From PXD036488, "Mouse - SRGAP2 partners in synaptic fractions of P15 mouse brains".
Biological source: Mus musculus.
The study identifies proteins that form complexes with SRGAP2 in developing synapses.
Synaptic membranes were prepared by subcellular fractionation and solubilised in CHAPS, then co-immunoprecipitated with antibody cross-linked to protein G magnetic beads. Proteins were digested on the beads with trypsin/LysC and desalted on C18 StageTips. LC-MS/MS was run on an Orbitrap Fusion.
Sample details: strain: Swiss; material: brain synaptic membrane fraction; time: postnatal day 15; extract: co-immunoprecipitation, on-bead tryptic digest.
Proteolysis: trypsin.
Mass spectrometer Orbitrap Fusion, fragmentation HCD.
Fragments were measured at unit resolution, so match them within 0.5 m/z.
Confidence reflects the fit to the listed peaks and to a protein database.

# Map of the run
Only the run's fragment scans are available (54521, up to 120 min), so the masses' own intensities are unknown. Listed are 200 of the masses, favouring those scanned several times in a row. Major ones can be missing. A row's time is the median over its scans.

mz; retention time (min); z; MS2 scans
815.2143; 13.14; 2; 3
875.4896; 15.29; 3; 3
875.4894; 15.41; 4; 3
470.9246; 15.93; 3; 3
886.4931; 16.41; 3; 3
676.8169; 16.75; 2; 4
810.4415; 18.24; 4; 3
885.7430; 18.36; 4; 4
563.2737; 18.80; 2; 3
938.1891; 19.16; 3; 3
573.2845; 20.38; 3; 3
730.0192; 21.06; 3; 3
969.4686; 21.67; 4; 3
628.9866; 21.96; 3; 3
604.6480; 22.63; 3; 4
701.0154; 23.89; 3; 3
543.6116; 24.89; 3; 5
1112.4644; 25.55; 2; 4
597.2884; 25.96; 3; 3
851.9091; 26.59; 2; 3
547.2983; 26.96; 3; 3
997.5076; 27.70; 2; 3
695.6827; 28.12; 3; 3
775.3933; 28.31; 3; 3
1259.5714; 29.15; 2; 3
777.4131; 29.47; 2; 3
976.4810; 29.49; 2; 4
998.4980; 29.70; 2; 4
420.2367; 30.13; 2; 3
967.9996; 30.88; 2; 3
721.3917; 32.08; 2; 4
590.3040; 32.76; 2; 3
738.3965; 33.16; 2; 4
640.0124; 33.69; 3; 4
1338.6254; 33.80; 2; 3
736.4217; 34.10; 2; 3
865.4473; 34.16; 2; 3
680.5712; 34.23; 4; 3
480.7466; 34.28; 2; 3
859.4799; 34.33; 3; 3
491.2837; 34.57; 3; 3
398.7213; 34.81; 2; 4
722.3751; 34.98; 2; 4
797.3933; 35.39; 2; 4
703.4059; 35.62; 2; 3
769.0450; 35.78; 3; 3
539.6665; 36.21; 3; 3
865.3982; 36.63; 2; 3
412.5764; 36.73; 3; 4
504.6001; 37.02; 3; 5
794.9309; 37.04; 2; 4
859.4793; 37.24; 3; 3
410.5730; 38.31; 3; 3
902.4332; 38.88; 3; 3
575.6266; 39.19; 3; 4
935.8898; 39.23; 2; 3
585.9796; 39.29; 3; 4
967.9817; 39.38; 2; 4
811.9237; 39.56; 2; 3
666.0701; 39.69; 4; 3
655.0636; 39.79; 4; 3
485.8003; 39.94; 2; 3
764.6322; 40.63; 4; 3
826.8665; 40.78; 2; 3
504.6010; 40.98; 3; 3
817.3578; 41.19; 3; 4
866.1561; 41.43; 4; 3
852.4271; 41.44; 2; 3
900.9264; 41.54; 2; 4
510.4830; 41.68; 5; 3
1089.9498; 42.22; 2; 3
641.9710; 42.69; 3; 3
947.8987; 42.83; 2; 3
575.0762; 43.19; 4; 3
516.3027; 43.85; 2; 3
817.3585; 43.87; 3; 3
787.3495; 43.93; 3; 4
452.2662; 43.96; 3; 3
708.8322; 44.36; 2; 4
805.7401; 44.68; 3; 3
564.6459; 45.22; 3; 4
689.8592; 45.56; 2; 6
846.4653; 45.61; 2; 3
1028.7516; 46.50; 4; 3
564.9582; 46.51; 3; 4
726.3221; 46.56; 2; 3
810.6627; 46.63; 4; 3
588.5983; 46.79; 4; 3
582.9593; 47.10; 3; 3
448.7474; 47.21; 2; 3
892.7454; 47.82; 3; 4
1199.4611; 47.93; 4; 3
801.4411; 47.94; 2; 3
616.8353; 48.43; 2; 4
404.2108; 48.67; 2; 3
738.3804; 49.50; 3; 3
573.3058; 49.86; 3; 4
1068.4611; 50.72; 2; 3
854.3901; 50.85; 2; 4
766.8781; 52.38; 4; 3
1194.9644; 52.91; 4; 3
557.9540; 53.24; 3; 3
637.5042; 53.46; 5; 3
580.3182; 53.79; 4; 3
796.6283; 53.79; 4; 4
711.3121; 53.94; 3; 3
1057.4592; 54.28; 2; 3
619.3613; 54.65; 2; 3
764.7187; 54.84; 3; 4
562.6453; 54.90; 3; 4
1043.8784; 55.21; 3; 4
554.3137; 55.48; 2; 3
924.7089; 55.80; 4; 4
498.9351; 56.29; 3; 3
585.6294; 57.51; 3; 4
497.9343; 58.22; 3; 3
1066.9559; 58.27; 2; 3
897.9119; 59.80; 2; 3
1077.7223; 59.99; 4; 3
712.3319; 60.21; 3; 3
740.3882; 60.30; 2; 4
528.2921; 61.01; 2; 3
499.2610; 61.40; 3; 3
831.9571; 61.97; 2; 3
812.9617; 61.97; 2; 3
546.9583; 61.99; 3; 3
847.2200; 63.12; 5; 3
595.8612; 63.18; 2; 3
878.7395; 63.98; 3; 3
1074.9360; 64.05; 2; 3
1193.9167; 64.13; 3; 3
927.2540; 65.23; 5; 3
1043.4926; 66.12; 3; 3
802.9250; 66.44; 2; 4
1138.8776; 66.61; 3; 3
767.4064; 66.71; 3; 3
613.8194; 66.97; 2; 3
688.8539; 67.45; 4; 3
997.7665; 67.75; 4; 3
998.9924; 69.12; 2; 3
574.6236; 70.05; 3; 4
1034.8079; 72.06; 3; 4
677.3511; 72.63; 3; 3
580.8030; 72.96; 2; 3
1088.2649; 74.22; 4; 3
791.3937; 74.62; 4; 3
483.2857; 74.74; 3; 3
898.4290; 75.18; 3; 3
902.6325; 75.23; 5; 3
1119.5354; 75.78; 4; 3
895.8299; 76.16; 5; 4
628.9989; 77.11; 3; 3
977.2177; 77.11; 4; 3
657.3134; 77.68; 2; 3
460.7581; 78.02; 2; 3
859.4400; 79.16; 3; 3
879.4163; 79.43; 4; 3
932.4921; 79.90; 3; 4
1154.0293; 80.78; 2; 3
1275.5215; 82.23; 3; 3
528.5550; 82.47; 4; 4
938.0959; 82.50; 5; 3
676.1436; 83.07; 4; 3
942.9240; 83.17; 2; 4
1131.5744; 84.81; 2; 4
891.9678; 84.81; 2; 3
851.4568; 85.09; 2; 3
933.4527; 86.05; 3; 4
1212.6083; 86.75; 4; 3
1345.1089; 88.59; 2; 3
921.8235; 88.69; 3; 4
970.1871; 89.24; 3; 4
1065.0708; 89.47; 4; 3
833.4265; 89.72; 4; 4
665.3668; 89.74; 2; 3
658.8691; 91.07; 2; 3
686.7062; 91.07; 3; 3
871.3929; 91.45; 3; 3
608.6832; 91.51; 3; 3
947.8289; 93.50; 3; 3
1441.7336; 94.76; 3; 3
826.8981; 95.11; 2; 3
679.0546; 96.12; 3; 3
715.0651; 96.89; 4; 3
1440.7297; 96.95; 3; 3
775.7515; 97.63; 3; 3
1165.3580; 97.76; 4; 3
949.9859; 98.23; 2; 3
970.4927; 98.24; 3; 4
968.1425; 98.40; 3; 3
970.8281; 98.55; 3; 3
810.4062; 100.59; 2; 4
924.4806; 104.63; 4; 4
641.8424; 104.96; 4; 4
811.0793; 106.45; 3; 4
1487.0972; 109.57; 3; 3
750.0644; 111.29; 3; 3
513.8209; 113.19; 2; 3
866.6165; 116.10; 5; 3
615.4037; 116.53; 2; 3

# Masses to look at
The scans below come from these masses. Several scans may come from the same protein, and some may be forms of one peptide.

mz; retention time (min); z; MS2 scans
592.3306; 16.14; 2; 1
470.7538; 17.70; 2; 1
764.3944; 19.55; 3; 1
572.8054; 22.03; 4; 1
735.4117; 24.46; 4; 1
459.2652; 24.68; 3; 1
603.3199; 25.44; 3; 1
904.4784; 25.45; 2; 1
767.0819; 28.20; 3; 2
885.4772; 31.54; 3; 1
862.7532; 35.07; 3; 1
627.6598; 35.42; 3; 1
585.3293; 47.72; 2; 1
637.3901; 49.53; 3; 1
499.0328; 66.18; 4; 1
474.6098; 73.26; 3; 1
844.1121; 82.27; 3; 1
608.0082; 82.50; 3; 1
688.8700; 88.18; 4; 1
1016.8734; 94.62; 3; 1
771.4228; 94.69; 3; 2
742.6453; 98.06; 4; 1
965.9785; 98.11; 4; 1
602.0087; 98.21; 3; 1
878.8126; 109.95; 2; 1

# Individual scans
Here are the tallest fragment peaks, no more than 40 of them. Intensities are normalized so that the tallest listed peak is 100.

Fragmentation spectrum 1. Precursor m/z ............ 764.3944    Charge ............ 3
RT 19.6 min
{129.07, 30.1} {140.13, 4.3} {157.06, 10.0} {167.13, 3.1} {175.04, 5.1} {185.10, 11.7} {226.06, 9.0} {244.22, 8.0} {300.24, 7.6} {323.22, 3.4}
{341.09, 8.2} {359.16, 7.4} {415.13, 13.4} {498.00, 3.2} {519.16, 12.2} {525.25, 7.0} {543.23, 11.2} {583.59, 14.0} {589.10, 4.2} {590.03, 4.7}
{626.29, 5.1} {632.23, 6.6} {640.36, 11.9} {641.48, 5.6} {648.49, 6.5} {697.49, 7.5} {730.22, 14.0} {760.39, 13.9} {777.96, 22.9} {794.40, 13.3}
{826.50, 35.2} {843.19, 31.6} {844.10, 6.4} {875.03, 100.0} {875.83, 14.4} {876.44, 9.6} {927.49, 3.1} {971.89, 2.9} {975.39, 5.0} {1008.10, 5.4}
What each peak is: 175.04: y1 +R | 632.23: y11^2+ | 777.96: y14^2+ +PPP | 519.16: y14^3+ | 826.50: y15^2+ +P | 875.03: y16^2+ +P | 185.10: b2 +AL | 300.24: b3 +D | 415.13: b4 +D | 543.23: b5 +K | 640.36: b6 +P | 167.13: b2-H2O | 525.25: b5-H2O | 157.06: a2 or y1-H2O | 583.59: y10^2+ or y16^3+ | 641.48: b6 iso1
Suggested sequence: ALDDKPPPPPPPVGNRPSM(ox)HR - 99%
From: WAS/WASL-interacting protein family member 1 (Wipf1, Q8K1I7)

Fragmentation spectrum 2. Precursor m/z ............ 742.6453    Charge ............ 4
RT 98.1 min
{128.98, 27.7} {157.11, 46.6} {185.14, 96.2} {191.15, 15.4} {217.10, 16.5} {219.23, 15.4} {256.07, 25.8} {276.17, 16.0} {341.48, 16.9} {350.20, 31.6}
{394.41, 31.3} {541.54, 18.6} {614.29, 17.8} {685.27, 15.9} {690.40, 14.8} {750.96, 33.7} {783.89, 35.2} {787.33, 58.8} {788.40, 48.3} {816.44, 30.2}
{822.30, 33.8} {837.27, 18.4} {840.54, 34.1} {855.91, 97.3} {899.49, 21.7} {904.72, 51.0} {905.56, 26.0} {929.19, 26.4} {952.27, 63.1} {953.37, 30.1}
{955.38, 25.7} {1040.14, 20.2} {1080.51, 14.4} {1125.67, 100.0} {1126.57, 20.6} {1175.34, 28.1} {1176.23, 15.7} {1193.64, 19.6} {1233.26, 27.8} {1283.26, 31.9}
What each peak is: 276.17: y2 +EK | 837.27: y7 | 952.27: y8 +D | 1080.51: y9 +K | 1193.64: y10 +L | 904.72: y15^2+ | 1040.14: y18^2+ +SLA | 1125.67: y20^2+ +GN | 750.96: y20^3+ | 1175.34: y21^2+ +V | 783.89: y21^3+ | 1283.26: y23^2+ +TD | 855.91: y23^3+ | 185.14: b2 +IA | 256.07: b3 +A | 128.98: y1-H2O | 157.11: a2 | 822.30: y22^3+ or b16-H2O^2+ | 953.37: y8 iso1
Suggested sequence: IAAFTDVGNSLAHVQHLLKDLTAFEEK - 99%
From: Guanine nucleotide exchange factor DBS (Mcf2l, Q64096)

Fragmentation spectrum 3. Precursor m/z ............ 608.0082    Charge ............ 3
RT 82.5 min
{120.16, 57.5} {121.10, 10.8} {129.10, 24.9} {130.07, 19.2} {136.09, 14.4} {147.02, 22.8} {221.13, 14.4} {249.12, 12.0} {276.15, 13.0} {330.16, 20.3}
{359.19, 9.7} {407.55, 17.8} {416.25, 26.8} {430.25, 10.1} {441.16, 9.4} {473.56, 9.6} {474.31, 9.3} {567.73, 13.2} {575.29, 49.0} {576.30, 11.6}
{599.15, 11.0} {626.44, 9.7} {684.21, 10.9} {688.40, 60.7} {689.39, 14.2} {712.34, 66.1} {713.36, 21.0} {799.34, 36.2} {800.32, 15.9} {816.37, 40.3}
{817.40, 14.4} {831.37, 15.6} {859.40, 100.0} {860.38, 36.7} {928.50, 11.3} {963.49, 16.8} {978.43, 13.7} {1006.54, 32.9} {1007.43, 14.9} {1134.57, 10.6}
What each peak is: 147.02: y1 +K | 359.19: y3 +LV | 575.29: y5 +TD | 688.40: y6 +L | 816.37: y7 +Q | 963.49: y8 +F | 712.34: b6 | 859.40: b7 +F | 430.25: b7^2+ | 1006.54: b8 +F | 1134.57: b9 +Q | 567.73: b9^2+ | 129.10: y1-H2O | 120.16: F immonium | 576.30: y5 iso1 | 689.39: y6 iso1 | 713.36: b6 iso1 | 817.40: y7 iso1 | 860.38: b7 iso1 | 1007.43: b8 iso1
Suggested sequence: LLREAEFFQLTDLVK - 99%
From: BTB/POZ domain-containing protein KCTD8 (Kctd8, Q50H33)

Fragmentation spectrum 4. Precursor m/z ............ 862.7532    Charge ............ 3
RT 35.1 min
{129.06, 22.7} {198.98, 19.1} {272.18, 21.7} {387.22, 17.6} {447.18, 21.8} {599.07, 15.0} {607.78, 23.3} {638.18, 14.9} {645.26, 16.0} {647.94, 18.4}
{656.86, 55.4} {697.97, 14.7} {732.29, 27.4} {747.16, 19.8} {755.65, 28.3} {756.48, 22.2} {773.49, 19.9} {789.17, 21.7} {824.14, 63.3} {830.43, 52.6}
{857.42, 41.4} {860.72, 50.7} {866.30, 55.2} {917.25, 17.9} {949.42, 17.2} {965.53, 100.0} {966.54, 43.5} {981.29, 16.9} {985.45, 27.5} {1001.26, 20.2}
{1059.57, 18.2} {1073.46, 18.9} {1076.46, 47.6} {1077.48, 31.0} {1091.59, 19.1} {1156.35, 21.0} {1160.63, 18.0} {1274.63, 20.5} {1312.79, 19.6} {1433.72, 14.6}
What each peak is: 447.18: y4 | 387.22: y7^2+ +PTK | 1312.79: y12 | 656.86: y12^2+ | 755.65: y14^2+ +PT | 860.72: y16^2+ +PL | 917.25: y17^2+ +L | 1073.46: y20^2+ +SHS | 866.30: b8 | 1076.46: b10 +PL | 1274.63: b12 +PT | 824.14: b16^2+ | 1156.35: b22^2+ | 607.78: y12-H3PO4^2+ | 647.94: y12-H2O^2+ | 1059.57: b10-NH3 | 638.18: b12^2+ or a6 | 773.49: y7 or b15^2+ | 830.43: p-H3PO4^3+ | 1077.48: b10 iso1
Suggested sequence: ALEQSHSLPLPTPSSTS(ph)PTKGNTR - 55%; alternatively ALEQSHSLPLPTPSS(ph)TSPTKGNTR - 15%; alternatively ALEQSHSLPLPTPS(ph)STSPTKGNTR - 10%; alternatively ALEQSHSLPLPTPSST(ph)SPTKGNTR - 5%
These differ only in where the modification sits.
From: Guanine nucleotide exchange factor DBS (Mcf2l, Q64096)

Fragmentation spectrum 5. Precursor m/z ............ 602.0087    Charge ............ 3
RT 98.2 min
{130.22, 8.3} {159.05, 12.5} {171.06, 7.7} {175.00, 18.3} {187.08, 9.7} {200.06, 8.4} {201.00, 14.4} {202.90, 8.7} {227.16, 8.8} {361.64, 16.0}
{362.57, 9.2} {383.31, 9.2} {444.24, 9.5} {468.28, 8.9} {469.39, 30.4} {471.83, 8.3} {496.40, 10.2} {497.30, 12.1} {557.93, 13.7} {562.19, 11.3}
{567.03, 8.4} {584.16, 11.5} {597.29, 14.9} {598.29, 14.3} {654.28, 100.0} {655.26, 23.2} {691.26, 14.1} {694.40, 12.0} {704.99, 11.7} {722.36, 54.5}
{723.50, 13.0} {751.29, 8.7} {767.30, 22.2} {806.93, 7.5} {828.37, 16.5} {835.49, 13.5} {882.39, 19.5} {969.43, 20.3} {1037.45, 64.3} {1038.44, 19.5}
What each peak is: 175.00: y1 +R | 469.39: y3 +FF | 597.29: y4 +Q | 654.28: y5 +G | 767.30: y6 +L | 882.39: y7 +D | 969.43: y8 +S | 227.16: b2 +IL | 383.31: b3 +R | 496.40: b4 +L | 722.36: b6 +PE | 361.64: b6^2+ | 835.49: b7 +L | 1037.45: b9 +SD | 567.03: b10-H2O^2+ | 468.28: a4 | 694.40: a6 | 655.26: y5 iso1 | 723.50: b6 iso1 | 1038.44: b9 iso1
Suggested sequence: ILRLPELSDLGQFFR - 99%
From: Long-chain-fatty-acid--CoA ligase 6 (Acsl6, Q91WC3)

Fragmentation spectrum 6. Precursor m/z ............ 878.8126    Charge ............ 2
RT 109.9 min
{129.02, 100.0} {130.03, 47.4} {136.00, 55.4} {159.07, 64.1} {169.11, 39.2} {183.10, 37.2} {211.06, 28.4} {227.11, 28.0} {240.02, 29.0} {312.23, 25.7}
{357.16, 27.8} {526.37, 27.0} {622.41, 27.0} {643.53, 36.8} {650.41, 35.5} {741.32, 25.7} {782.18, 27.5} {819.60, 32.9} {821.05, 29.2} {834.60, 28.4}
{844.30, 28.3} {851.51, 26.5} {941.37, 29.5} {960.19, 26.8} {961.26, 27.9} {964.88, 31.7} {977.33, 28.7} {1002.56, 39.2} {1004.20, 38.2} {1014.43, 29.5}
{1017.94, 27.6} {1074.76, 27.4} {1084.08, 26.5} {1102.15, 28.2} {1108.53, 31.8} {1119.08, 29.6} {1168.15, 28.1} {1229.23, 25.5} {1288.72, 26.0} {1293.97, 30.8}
What each peak is: no assignments
Suggested sequence: unidentified

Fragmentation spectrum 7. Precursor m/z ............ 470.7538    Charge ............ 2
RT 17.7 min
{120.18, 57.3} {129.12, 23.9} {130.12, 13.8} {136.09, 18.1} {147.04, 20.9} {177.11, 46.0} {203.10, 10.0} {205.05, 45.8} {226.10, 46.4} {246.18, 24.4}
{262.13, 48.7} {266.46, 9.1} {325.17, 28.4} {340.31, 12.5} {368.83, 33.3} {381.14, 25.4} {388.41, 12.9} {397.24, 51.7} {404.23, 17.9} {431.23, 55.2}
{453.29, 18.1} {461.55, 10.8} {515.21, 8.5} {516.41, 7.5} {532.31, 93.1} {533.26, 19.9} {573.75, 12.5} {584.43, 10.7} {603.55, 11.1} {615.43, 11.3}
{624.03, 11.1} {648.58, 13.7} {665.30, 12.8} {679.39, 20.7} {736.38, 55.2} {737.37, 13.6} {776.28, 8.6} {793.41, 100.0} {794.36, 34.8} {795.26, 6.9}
What each peak is: 147.04: y1 +K | 431.23: y4 +GAR | 532.31: y5 +T | 679.39: y6 +F | 340.31: y6^2+ | 736.38: y7 +G | 368.83: y7^2+ | 793.41: y8 +G | 397.24: y8^2+ | 205.05: b2 +FG | 262.13: b3 +G | 129.12: y1-H2O | 776.28: b8-H2O | 177.11: a2 | 381.14: a4 | 461.55: p-H2O^2+ | 533.26: y5 iso1 | 737.37: y7 iso1
Suggested sequence: FGGFTGARK - 99%
From: Isoform Long of Prepronociceptin (Pnoc, Q64387-2) (or a close relative)

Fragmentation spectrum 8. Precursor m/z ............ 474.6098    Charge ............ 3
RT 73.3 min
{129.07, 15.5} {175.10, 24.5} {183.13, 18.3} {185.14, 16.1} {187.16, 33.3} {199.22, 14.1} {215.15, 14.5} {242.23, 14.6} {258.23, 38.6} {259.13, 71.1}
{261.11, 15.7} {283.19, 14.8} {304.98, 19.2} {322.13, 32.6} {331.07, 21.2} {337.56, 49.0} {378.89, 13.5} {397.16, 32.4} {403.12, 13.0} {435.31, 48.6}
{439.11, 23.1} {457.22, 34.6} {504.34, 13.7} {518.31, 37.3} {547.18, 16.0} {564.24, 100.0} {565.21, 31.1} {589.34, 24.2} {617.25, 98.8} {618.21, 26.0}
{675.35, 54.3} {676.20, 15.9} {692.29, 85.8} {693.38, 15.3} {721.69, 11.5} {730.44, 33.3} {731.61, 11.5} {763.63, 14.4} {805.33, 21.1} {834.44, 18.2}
What each peak is: 175.10: y1 +R | 322.13: y2 +F | 435.31: y3 +I | 564.24: y4 +E | 692.29: y5 +Q | 805.33: y6 +L | 403.12: y6^2+ | 258.23: b2 +KE | 518.31: b4 +FL | 617.25: b5 +V | 730.44: b6 +L | 547.18: y4-NH3 | 565.21: y4 iso1 | 618.21: b5 iso1 | 693.38: y5 iso1 | 731.61: b6 iso1
Suggested sequence: KEFLVLQEIFR - 99%
From: Calcium uptake protein 3, mitochondrial (Micu3, Q9CTY5)

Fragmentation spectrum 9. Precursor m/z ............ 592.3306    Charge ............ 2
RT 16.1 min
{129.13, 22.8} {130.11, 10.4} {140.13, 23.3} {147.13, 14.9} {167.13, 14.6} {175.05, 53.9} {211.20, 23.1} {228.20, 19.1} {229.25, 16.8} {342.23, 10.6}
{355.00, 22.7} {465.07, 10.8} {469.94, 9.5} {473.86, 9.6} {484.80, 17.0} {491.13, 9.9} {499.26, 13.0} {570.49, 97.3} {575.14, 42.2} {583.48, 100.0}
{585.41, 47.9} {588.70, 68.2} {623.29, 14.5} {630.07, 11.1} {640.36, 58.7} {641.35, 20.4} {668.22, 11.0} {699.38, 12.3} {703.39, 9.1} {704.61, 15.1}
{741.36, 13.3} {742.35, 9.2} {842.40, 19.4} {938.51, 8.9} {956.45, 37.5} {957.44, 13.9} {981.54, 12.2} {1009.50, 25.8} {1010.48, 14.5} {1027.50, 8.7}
What each peak is: 175.05: y1 +R | 640.36: y6 | 741.36: y7 +T | 842.40: y8 +T | 956.45: y9 +N | 228.20: b2 +AR | 342.23: b3 +N | 938.51: b9 | 1009.50: b10 +A | 211.20: b2-NH3 | 981.54: a10 | 469.94: b9^2+ or y9-H2O^2+ | 623.29: b6-H2O or y6-NH3 | 583.48: p-H2O^2+ | 957.44: y9 iso1 | 1010.48: b10 iso1
Suggested sequence: ARNTTPPSLAR - 99%
From: Zinc finger C2HC domain-containing protein 1A (Zc2hc1a, Q8BJH1)

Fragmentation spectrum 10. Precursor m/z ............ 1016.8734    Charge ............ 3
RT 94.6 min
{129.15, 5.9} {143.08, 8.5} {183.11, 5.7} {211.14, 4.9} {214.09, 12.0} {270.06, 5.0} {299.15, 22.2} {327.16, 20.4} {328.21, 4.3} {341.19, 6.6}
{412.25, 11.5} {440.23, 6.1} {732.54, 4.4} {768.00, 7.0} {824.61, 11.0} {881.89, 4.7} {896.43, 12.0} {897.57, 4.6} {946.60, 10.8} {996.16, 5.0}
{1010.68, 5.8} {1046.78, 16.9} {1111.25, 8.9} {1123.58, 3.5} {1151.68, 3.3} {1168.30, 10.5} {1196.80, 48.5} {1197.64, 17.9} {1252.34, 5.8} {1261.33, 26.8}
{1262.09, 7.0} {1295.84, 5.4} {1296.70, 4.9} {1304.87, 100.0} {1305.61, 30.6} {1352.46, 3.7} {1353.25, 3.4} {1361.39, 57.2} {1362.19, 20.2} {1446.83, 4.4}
What each peak is: 896.43: y8 | 1123.58: y10 +NI | 732.54: y13^2+ +ARL | 768.00: y14^2+ +A | 824.61: y15^2+ +I | 881.89: y16^2+ +D | 946.60: y17^2+ +E | 996.16: y18^2+ +V | 1046.78: y19^2+ +T | 1111.25: y20^2+ +E | 1168.30: y21^2+ +N | 1196.80: y22^2+ +G | 1261.33: y23^2+ +E | 1304.87: y24^2+ +S | 1361.39: y25^2+ +I | 214.09: b3 +GVG | 327.16: b4 +I | 440.23: b5 +I | 1252.34: y23-H2O^2+ | 1295.84: y24-H2O^2+ | 129.15: a2 | 299.15: a4 | 412.25: a5 | 1010.68: p-H2O^3+ | 897.57: y8 iso1
Suggested sequence: GVGIISEGNETVEDIAARLNIPVSQVNPR via the M+1 peak - 75%; alternatively GVGIISEGN(deam)ETVEDIAARLNIPVSQVNPR - 15%
A deamidated peptide is hard to tell from a heavier isotope of the unmodified one.
From: Sodium/potassium-transporting ATPase subunit alpha-3 (Atp1a3, Q6PIC6) (or a close relative)

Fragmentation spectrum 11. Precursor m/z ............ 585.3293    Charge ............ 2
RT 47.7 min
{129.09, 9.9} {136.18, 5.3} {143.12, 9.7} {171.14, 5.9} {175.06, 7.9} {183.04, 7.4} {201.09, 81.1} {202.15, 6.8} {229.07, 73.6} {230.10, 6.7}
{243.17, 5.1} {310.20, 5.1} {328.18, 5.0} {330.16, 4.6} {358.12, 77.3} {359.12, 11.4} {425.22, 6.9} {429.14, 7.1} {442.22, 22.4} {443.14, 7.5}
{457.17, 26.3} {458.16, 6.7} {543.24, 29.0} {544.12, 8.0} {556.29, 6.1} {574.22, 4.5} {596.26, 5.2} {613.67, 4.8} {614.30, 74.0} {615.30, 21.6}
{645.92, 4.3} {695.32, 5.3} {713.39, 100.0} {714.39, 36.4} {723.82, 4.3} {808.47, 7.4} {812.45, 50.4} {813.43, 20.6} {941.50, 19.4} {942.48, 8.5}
What each peak is: 175.06: y1 +R | 442.22: y4 +PVA | 543.24: y5 +T | 614.30: y6 +A | 713.39: y7 +V | 812.45: y8 +V | 941.50: y9 +E | 229.07: b2 +DL | 358.12: b3 +E | 457.17: b4 +V | 556.29: b5 +V | 328.18: y3-NH3 | 425.22: y4-NH3 | 596.26: y6-H2O | 695.32: y7-H2O | 201.09: a2 | 330.16: a3 | 429.14: a4 | 359.12: b3 iso1 | 443.14: y4 iso1 | 458.16: b4 iso1 | 544.12: y5 iso1 | 615.30: y6 iso1 | 714.39: y7 iso1 | 813.43: y8 iso1 | 942.48: y9 iso1
Suggested sequence: DLEVVATPVAR - 99%
From: Large ribosomal subunit protein mL65 (Mrps30, Q9D0G0)

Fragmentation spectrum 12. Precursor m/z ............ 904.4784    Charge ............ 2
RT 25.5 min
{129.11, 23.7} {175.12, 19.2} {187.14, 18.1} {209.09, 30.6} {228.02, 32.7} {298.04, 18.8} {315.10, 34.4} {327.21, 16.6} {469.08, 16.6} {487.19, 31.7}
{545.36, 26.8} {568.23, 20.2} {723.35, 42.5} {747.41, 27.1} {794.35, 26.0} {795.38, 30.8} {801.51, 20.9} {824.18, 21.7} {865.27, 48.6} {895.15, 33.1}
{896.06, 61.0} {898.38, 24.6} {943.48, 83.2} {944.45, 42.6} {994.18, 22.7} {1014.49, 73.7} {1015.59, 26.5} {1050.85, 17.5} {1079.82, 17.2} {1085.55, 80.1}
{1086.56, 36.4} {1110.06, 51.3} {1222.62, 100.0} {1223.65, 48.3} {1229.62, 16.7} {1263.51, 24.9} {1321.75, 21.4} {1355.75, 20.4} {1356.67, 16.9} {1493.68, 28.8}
What each peak is: 175.12: y1 +R | 545.36: y4 +EKI | 943.48: y8 | 1014.49: y9 +A | 1085.55: y10 +A | 1222.62: y11 +H | 1321.75: y12 +V | 1493.68: y14 +AT | 747.41: y14^2+ | 315.10: b2 +WQ | 487.19: b4 +AT | 723.35: b6 +VH | 794.35: b7 +A | 865.27: b8 +A | 1263.51: b12 | 298.04: b2-NH3 | 469.08: b4-H2O | 568.23: b5-H2O | 895.15: p-H2O^2+ | 944.45: y8 iso1 | 1015.59: y9 iso1 | 1086.56: y10 iso1 | 1223.65: y11 iso1
Suggested sequence: WQATVHAAPSVDEKIR - 99%
From: Large ribosomal subunit protein mL65 (Mrps30, Q9D0G0)

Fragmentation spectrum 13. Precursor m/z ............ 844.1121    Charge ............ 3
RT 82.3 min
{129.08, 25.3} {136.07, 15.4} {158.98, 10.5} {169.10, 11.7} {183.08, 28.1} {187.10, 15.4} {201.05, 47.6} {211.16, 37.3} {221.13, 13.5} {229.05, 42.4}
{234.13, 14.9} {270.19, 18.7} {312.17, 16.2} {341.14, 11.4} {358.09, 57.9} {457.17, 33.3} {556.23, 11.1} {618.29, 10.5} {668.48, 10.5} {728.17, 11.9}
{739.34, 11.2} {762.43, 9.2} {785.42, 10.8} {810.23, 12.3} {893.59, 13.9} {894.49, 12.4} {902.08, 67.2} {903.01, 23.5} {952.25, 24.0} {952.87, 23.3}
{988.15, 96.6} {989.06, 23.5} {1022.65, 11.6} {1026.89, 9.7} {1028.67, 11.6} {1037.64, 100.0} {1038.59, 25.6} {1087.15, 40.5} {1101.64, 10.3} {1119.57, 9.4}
Against scan 11, this peptide measures about 1360.67 Da heavier. The peaks in common include scan 11's b2, b3, b4 and b5.
What each peak is: 234.13: y2 +SK | 739.34: y7 | 810.23: y8 +A | 1119.57: y11 +PIV | 902.08: y17^2+ | 952.25: y18^2+ +T | 988.15: y19^2+ +A | 1037.64: y20^2+ +V | 1087.15: y21^2+ +V | 229.05: b2 +DL | 358.09: b3 +E | 457.17: b4 +V | 556.23: b5 +V | 129.08: y1-H2O | 1028.67: y20-H2O^2+ | 201.05: a2 | 136.07: Y immonium
Suggested sequence: DLEVVATPVARYPPIVASMTADSK - 90%
From: Large ribosomal subunit protein mL65 (Mrps30, Q9D0G0)

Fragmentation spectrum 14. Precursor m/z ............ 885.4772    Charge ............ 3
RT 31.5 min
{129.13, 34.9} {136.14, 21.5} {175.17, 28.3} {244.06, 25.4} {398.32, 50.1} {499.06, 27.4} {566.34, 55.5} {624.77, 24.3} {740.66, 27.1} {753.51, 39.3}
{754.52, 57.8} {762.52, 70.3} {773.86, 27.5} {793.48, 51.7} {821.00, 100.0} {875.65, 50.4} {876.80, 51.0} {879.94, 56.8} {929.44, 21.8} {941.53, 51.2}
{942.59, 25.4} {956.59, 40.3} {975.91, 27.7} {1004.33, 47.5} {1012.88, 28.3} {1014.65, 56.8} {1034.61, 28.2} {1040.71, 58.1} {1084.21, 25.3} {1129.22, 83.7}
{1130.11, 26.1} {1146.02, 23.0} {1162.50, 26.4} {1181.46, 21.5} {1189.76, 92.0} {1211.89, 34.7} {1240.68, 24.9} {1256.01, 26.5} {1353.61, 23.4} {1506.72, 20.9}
What each peak is: 175.17: y1 +R | 1034.61: y10 | 566.34: y11^2+ +P | 821.00: y17^2+ | 975.91: y20^2+ +PPD | 1129.22: y23^2+ +PPL | 1256.01: y25^2+ +PR | 398.32: b4 | 1014.65: b10 | 762.52: b16^2+ | 956.59: b20^2+ | 1240.68: b26^2+ | 499.06: b10-H2O^2+ | 753.51: y23^3+ or b16-H2O^2+ | 879.94: p-H2O^3+
Suggested sequence: SGPRPPLPPDRPGAGAPPPPPPSTSVR - 90%
From: WAS/WASL-interacting protein family member 1 (Wipf1, Q8K1I7)

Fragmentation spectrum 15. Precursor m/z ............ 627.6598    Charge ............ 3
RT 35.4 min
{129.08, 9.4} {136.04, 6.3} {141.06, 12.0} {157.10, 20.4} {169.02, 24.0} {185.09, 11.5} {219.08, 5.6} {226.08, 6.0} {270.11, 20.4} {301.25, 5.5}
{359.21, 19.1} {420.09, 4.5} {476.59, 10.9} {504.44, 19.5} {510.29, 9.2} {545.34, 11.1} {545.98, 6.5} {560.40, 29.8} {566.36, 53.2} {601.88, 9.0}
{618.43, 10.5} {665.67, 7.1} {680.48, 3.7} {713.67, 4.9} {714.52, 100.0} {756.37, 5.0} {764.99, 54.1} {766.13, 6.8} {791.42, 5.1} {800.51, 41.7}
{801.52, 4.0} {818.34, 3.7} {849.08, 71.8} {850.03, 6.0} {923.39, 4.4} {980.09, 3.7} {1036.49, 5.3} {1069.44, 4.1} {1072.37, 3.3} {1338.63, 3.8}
What each peak is: 359.21: y3 +SPR | 545.34: y10^2+ | 665.67: y12^2+ +QL | 714.52: y13^2+ +P | 476.59: y13^3+ | 764.99: y14^2+ +T | 510.29: y14^3+ | 800.51: y15^2+ +A | 849.08: y16^2+ +P | 566.36: y16^3+ | 185.09: b2 +AL | 504.44: y14-H2O^3+ | 791.42: y15-H2O^2+ | 560.40: y16-H2O^3+ | 157.10: a2 or y1-H2O
Suggested sequence: ALPATPQLPSRSGMDSPR - 99%
From: WAS/WASL-interacting protein family member 1 (Wipf1, Q8K1I7)

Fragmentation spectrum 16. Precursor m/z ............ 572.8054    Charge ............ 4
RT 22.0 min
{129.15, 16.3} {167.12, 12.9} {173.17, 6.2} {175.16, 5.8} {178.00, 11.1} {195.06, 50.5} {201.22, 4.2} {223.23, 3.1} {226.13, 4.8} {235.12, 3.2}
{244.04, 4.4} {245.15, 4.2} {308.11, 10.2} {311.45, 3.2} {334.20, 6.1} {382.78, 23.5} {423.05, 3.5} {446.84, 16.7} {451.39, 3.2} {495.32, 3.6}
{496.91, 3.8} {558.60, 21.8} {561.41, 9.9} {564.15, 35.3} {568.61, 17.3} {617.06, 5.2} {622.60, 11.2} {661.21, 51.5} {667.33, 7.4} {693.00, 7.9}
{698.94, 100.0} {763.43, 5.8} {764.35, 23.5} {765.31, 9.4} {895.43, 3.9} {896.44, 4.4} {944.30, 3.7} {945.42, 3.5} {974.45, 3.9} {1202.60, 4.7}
What each peak is: 175.16: y1 +R | 667.33: y5 | 334.20: y5^2+ | 764.35: y6 +P | 446.84: y7^2+ +K | 561.41: y9^2+ +ND | 622.60: y15^3+ | 661.21: y16^3+ +D | 195.06: b2 +GH | 308.11: b3 +I | 423.05: b4 +D | 698.94: b12^2+ | 178.00: b2-NH3 | 167.12: a2 | 568.61: p-H2O^4+ | 765.31: y6 iso1
Suggested sequence: GHIDALRYQINDKPHNQIR - 99%
From: Large ribosomal subunit protein mL65 (Mrps30, Q9D0G0)

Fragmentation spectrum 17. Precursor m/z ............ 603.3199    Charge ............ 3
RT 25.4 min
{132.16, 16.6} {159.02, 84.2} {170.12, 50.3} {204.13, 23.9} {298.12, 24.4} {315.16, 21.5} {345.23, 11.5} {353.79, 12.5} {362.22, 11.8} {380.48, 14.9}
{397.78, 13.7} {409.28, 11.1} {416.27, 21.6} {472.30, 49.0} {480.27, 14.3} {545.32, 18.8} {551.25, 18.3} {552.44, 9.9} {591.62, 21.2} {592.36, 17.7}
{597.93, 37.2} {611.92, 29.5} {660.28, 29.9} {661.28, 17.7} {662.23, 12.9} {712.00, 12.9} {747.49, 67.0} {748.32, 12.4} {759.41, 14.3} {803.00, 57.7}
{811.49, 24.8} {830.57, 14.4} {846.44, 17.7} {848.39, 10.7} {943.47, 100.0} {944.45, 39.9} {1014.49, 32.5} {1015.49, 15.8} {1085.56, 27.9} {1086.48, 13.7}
The same neutral mass as scan 12, at another charge and at about the same time. The peaks in common include that scan's b2, y4, y8, y9, y10 and y14^2+.
What each peak is: 416.27: y3 +KIR | 545.32: y4 +E | 660.28: y5 +D | 759.41: y6 +V | 380.48: y6^2+ | 846.44: y7 +S | 943.47: y8 +P | 472.30: y8^2+ | 1014.49: y9 +A | 1085.56: y10 +A | 611.92: y11^2+ +H | 712.00: y13^2+ +TV | 747.49: y14^2+ +A | 811.49: y15^2+ +Q | 315.16: b2 +WQ | 362.22: b6^2+ | 397.78: b7^2+ +A | 298.12: b2-NH3 | 848.39: b8-NH3 | 159.02: W immonium | 944.45: y8 iso1 | 1015.49: y9 iso1 | 1086.48: y10 iso1
Suggested sequence: WQATVHAAPSVDEKIR - 99%
From: Large ribosomal subunit protein mL65 (Mrps30, Q9D0G0)

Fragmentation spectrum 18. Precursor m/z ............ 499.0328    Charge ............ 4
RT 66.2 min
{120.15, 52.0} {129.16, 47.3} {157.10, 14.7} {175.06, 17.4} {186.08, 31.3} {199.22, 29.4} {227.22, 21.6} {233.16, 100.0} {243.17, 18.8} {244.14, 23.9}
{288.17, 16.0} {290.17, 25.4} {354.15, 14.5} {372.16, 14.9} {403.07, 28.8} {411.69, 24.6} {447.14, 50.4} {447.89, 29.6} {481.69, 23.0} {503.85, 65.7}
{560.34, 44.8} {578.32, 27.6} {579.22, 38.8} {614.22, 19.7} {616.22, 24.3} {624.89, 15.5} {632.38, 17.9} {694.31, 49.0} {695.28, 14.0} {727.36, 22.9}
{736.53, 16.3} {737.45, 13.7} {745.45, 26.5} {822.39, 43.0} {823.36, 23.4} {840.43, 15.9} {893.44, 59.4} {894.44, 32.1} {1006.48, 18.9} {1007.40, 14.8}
What each peak is: 175.06: y1 +R | 288.17: y2 +L | 579.22: y4 +YK | 290.17: y4^2+ | 694.31: y5 +D | 822.39: y6 +Q | 411.69: y6^2+ | 893.44: y7 +A | 447.14: y7^2+ | 1006.48: y8 +L | 503.85: y8^2+ | 560.34: y9^2+ +L | 624.89: y10^2+ +E | 632.38: b5 | 157.10: y1-H2O | 736.53: y12-H2O^2+ | 243.17: b2-H2O | 614.22: b5-H2O | 727.36: b6-H2O | 233.16: a2 | 745.45: b6 or y12^2+ | 120.15: F immonium | 695.28: y5 iso1 | 823.36: y6 iso1 | 894.44: y7 iso1 | 1007.40: y8 iso1
Suggested sequence: FIDKQLELLAQDYKLR - 99%
From: Mitofusin-2 (Mfn2, Q80U63)

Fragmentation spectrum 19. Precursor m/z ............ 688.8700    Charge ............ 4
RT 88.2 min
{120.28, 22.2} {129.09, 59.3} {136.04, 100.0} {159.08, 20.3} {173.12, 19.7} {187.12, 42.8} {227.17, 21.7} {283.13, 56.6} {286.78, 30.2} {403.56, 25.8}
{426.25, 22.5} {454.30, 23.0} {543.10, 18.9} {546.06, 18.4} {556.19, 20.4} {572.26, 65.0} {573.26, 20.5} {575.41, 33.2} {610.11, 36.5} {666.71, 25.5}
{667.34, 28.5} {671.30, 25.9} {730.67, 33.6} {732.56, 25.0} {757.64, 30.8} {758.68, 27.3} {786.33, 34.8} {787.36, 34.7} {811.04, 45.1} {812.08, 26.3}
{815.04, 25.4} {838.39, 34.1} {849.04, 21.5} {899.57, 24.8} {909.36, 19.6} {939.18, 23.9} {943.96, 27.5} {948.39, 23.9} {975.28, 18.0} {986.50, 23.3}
What each peak is: 572.26: y5 | 286.78: y5^2+ | 786.33: y7 +VD | 899.57: y8 +L | 986.50: y9 +S | 575.41: y10^2+ +Y | 556.19: b5 | 403.56: b7^2+ +IH | 454.30: b8^2+ +T | 667.34: b12^2+ | 129.09: y1-H2O | 610.11: b11^2+ or y17-H2O^3+ | 136.04: Y immonium | 573.26: y5 iso1
Suggested sequence: (pyro)-QNSKDIHTLAQLISAYSLVDPEKAK - 99%
From: Signal recognition particle subunit SRP72 (Srp72, F8VQC1)

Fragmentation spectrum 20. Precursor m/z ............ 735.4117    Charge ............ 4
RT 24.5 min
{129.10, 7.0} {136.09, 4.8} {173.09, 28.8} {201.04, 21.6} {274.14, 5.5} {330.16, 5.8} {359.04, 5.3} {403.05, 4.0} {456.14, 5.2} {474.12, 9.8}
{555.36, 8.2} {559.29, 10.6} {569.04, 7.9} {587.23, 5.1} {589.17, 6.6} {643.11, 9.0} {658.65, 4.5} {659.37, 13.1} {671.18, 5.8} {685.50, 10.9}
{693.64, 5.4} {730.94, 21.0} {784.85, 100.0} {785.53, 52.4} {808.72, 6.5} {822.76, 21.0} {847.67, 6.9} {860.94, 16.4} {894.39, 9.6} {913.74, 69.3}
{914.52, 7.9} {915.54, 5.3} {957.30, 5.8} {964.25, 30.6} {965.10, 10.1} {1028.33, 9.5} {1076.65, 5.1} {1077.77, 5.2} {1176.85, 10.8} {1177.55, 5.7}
What each peak is: 659.37: y5 | 330.16: y5^2+ | 1028.33: y17^2+ | 1077.77: y18^2+ +V | 1176.85: y20^2+ +PT | 784.85: y20^3+ | 822.76: y21^3+ +I | 860.94: y22^3+ +D | 913.74: y24^3+ +GT | 201.04: b2 +AE | 359.04: b4 +GT | 474.12: b5 +D | 587.23: b6 +I | 785.53: b8 +PT | 1076.65: b20^2+ | 456.14: b5-H2O | 173.09: a2 | 559.29: a6 | 555.36: b11^2+ or y9^2+ | 643.11: y16^3+ or b18^3+ | 964.25: y16^2+ or b18^2+ | 730.94: p-H2O^4+
Suggested sequence: AEGTDIPTVKPLKPRPEPPKKPSNWR - 90%
From: Zinc finger C2HC domain-containing protein 1A (Zc2hc1a, Q8BJH1)

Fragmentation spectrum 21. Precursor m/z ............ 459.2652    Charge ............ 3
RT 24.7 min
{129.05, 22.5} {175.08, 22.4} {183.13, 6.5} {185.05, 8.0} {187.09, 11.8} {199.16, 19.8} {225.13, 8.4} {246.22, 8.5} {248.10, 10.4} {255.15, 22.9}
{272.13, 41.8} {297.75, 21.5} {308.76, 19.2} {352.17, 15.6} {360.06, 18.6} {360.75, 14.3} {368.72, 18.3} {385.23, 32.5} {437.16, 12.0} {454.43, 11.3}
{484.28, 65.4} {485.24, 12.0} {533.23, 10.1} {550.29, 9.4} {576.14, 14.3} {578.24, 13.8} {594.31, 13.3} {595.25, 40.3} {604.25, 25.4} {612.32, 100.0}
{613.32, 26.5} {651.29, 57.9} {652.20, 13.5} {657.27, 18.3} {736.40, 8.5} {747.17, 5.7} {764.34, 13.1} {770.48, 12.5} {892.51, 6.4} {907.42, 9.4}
What each peak is: 175.08: y1 +R | 272.13: y2 +P | 385.23: y3 +I | 484.28: y4 +V | 612.32: y5 +Q | 352.17: b3 +TLH | 594.31: b5 +QN | 297.75: b5^2+ | 651.29: b6 +G | 764.34: b7 +I | 892.51: b8 +Q | 255.15: y2-NH3 | 187.09: a2 | 485.24: y4 iso1 | 613.32: y5 iso1 | 652.20: b6 iso1
Suggested sequence: TLHQNGIQVIPR - 99%
From: Isoform Long of Prepronociceptin (Pnoc, Q64387-2)

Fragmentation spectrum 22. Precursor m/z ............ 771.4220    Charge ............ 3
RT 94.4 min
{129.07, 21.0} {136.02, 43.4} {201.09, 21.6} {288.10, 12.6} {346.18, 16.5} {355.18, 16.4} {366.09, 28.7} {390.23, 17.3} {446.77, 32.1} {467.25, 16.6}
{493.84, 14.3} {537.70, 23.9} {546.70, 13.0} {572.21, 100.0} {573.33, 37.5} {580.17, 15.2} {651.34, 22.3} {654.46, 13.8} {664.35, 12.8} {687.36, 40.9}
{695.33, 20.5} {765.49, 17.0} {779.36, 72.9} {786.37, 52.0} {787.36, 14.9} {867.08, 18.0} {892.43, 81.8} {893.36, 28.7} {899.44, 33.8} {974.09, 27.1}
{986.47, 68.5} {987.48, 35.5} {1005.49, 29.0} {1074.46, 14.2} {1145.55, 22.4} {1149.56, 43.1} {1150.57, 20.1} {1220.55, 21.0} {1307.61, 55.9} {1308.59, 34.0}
Compared with scan 19, this peptide measures about 440.21 Da lighter. Shared peaks include scan 19's y5, y7, y8 and y9. Shifted by that mass, divided by the ion's charge: that scan's b12^2+ to 446.77 (b8^2+ here).
What each peak is: 346.18: y3 +KAK | 572.21: y5 +PE | 687.36: y6 +D | 786.37: y7 +V | 899.44: y8 +L | 986.47: y9 +S | 493.84: y9^2+ | 1149.56: y10 +Y | 1220.55: y11 +A | 1307.61: y12 +S | 654.46: y12^2+ | 867.08: y16^2+ | 974.09: y18^2+ +TL | 695.33: y19^3+ +H | 366.09: b3 +DIH | 467.25: b4 +T | 580.17: b5 +L | 651.34: b6 +A | 779.36: b7 +Q | 390.23: b7^2+ | 892.43: b8 +L | 446.77: b8^2+ | 1005.49: b9 +I | 546.70: b10^2+ +S | 664.35: b12^2+ +AY | 129.07: y1-H2O | 537.70: b10-H2O^2+ | 1145.55: b11-H2O | 201.09: a2 or y2-NH3 | 1074.46: b20-H2O^2+ or b10-H2O | 765.49: p-H2O^3+ | 136.02: Y immonium | 573.33: y5 iso1 | 787.36: y7 iso1 | 893.36: b8 iso1 | 987.48: y9 iso1 | 1150.57: y10 iso1 | 1308.59: y12 iso1
Suggested sequence: DIHTLAQLISAYSLVDPEKAK - 99%
From: Signal recognition particle subunit SRP72 (Srp72, F8VQC1)

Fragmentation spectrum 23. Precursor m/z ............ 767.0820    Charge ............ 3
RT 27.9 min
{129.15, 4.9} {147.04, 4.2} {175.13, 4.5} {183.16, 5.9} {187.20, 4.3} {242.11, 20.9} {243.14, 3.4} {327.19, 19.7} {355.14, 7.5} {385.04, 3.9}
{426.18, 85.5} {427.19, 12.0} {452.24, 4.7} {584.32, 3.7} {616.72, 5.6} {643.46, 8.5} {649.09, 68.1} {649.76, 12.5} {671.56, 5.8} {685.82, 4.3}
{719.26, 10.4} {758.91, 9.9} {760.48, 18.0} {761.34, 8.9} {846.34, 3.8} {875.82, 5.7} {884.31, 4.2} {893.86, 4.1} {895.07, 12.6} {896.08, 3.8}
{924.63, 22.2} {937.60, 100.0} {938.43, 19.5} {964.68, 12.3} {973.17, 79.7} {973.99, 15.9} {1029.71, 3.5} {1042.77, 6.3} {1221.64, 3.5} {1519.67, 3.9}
What each peak is: 175.13: y1 +R | 426.18: y4 +PPG | 875.82: y16^2+ | 924.63: y17^2+ +P | 616.72: y17^3+ | 973.17: y18^2+ +P | 649.09: y18^3+ | 1029.71: y19^2+ +L | 719.26: y20^3+ +P | 242.11: b3 +SGP | 355.14: b4 +L | 452.24: b5 +P | 937.60: b18^2+ | 327.19: a4 | 643.46: y18-NH3^3+ or y18-H2O^3+ | 427.19: y4 iso1
Suggested sequence: SGPLPPPPSERPPPPVRDPPGR - 90%
From: WAS/WASL-interacting protein family member 1 (Wipf1, Q8K1I7)

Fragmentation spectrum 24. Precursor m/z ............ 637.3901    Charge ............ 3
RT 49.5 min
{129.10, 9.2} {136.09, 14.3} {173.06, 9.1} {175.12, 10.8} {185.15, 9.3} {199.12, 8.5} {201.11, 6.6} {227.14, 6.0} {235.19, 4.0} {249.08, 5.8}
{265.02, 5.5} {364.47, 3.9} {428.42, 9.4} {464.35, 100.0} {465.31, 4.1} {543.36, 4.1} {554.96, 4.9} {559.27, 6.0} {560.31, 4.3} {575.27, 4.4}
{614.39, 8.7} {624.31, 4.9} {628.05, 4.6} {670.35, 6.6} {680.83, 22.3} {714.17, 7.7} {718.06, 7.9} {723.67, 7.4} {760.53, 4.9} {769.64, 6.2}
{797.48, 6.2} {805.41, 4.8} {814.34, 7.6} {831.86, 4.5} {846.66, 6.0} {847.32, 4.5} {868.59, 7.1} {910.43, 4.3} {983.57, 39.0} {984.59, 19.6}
What each peak is: 175.12: y1 +R | 559.27: y5 | 983.57: y9 | 628.05: y11^2+ +RD | 201.11: b2 +SL | 464.35: b8^2+ | 769.64: b14^2+ | 760.53: b14-H2O^2+ | 173.06: a2 | 984.59: y9 iso1
Suggested sequence: SLVTVRRDPTLLVSVVR - 90%
From: Exocyst complex component 3 (Exoc3, Q6KAR6)

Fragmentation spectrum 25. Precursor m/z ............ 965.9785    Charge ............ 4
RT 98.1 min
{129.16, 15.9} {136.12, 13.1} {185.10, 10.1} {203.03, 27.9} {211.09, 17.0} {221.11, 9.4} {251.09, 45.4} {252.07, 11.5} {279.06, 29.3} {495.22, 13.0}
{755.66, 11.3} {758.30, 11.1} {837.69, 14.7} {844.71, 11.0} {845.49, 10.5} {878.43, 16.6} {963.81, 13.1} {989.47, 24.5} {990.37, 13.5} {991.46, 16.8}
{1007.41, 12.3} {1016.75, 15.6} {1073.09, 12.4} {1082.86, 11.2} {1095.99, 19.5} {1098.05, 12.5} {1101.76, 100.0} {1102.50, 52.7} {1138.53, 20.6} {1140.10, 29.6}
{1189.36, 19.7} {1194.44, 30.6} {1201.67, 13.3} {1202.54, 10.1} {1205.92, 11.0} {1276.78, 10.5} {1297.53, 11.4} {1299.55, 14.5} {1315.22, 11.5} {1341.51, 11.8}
What each peak is: 989.47: y8 | 495.22: y8^2+ | 1102.50: y9 +L | 1101.76: y27^3+ | 1140.10: y28^3+ +D | 1194.44: y29^3+ +Y | 279.06: b2 +FM | 1315.22: b21^2+ | 251.09: a2 | 136.12: Y immonium
Suggested sequence: FMYDPQTDQNIKINDRFEFPEQLPLDEFLQK via the M+2 peak - 85%
From: Ubiquitin carboxyl-terminal hydrolase 7 (Usp7, Q6A4J8)

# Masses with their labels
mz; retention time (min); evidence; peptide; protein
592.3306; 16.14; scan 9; ARNTTPPSLAR; Zc2hc1a
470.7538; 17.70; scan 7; FGGFTGARK; Pnoc (or a close relative)
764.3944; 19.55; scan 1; ALDDKPPPPPPPVGNRPSM(ox)HR; Wipf1
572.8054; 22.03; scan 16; GHIDALRYQINDKPHNQIR; Mrps30
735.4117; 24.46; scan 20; AEGTDIPTVKPLKPRPEPPKKPSNWR; Zc2hc1a
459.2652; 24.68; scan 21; TLHQNGIQVIPR; Pnoc
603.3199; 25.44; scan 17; WQATVHAAPSVDEKIR; Mrps30
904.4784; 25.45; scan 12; WQATVHAAPSVDEKIR; Mrps30
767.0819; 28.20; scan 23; SGPLPPPPSERPPPPVRDPPGR; Wipf1
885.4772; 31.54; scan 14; SGPRPPLPPDRPGAGAPPPPPPSTSVR; Wipf1
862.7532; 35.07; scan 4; ALEQSHSLPLPTPSSTS(ph)PTKGNTR (site uncertain); Mcf2l
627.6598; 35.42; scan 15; ALPATPQLPSRSGMDSPR; Wipf1
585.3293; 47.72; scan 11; DLEVVATPVAR; Mrps30
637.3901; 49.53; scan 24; SLVTVRRDPTLLVSVVR; Exoc3
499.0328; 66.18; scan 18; FIDKQLELLAQDYKLR; Mfn2
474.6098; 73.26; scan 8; KEFLVLQEIFR; Micu3
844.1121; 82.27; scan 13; DLEVVATPVARYPPIVASMTADSK; Mrps30
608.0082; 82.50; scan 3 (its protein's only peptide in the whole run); LLREAEFFQLTDLVK; Kctd8 (rests on one peptide)
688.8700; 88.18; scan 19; (pyro)-QNSKDIHTLAQLISAYSLVDPEKAK; Srp72
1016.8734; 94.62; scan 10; GVGIISEGNETVEDIAARLNIPVSQVNPR via the M+1 peak (uncertain); Atp1a3 (or a close relative)
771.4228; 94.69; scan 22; DIHTLAQLISAYSLVDPEKAK; Srp72
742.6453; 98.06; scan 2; IAAFTDVGNSLAHVQHLLKDLTAFEEK; Mcf2l
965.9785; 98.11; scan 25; FMYDPQTDQNIKINDRFEFPEQLPLDEFLQK via the M+2 peak; Usp7
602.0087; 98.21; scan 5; ILRLPELSDLGQFFR; Acsl6
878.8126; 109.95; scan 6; unlabelled; -

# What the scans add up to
- Scans 1, 14, 15 and 23: 4 peptides of WAS/WASL-interacting protein family member 1 (Wipf1, Q8K1I7). These scans cover residues 251-271, 344-365 and 384-428 of its 493 residues.
- Scans 2 and 4: 2 peptides of Guanine nucleotide exchange factor DBS (Mcf2l, Q64096). These scans cover residues 374-400 and 960-983 of its 1149 residues.
- Scans 7 and 21: 2 peptides of Isoform Long of Prepronociceptin (Pnoc, Q64387-2). These scans cover residues 141-149 and 180-191 of its 212 residues. 1 of the peptides could also come from a close relative.
- Scans 9 and 20: 2 peptides of Zinc finger C2HC domain-containing protein 1A (Zc2hc1a, Q8BJH1). These scans cover residues 56-81 and 239-249 of its 324 residues.
- Scans 11, 12, 13, 16 and 17: 4 peptides of Large ribosomal subunit protein mL65 (Mrps30, Q9D0G0). These scans cover residues 33-56, 66-81 and 218-236 of its 442 residues.
- Scans 19 and 22: 2 peptides of Signal recognition particle subunit SRP72 (Srp72, F8VQC1). These scans cover residues 476-500 of its 671 residues.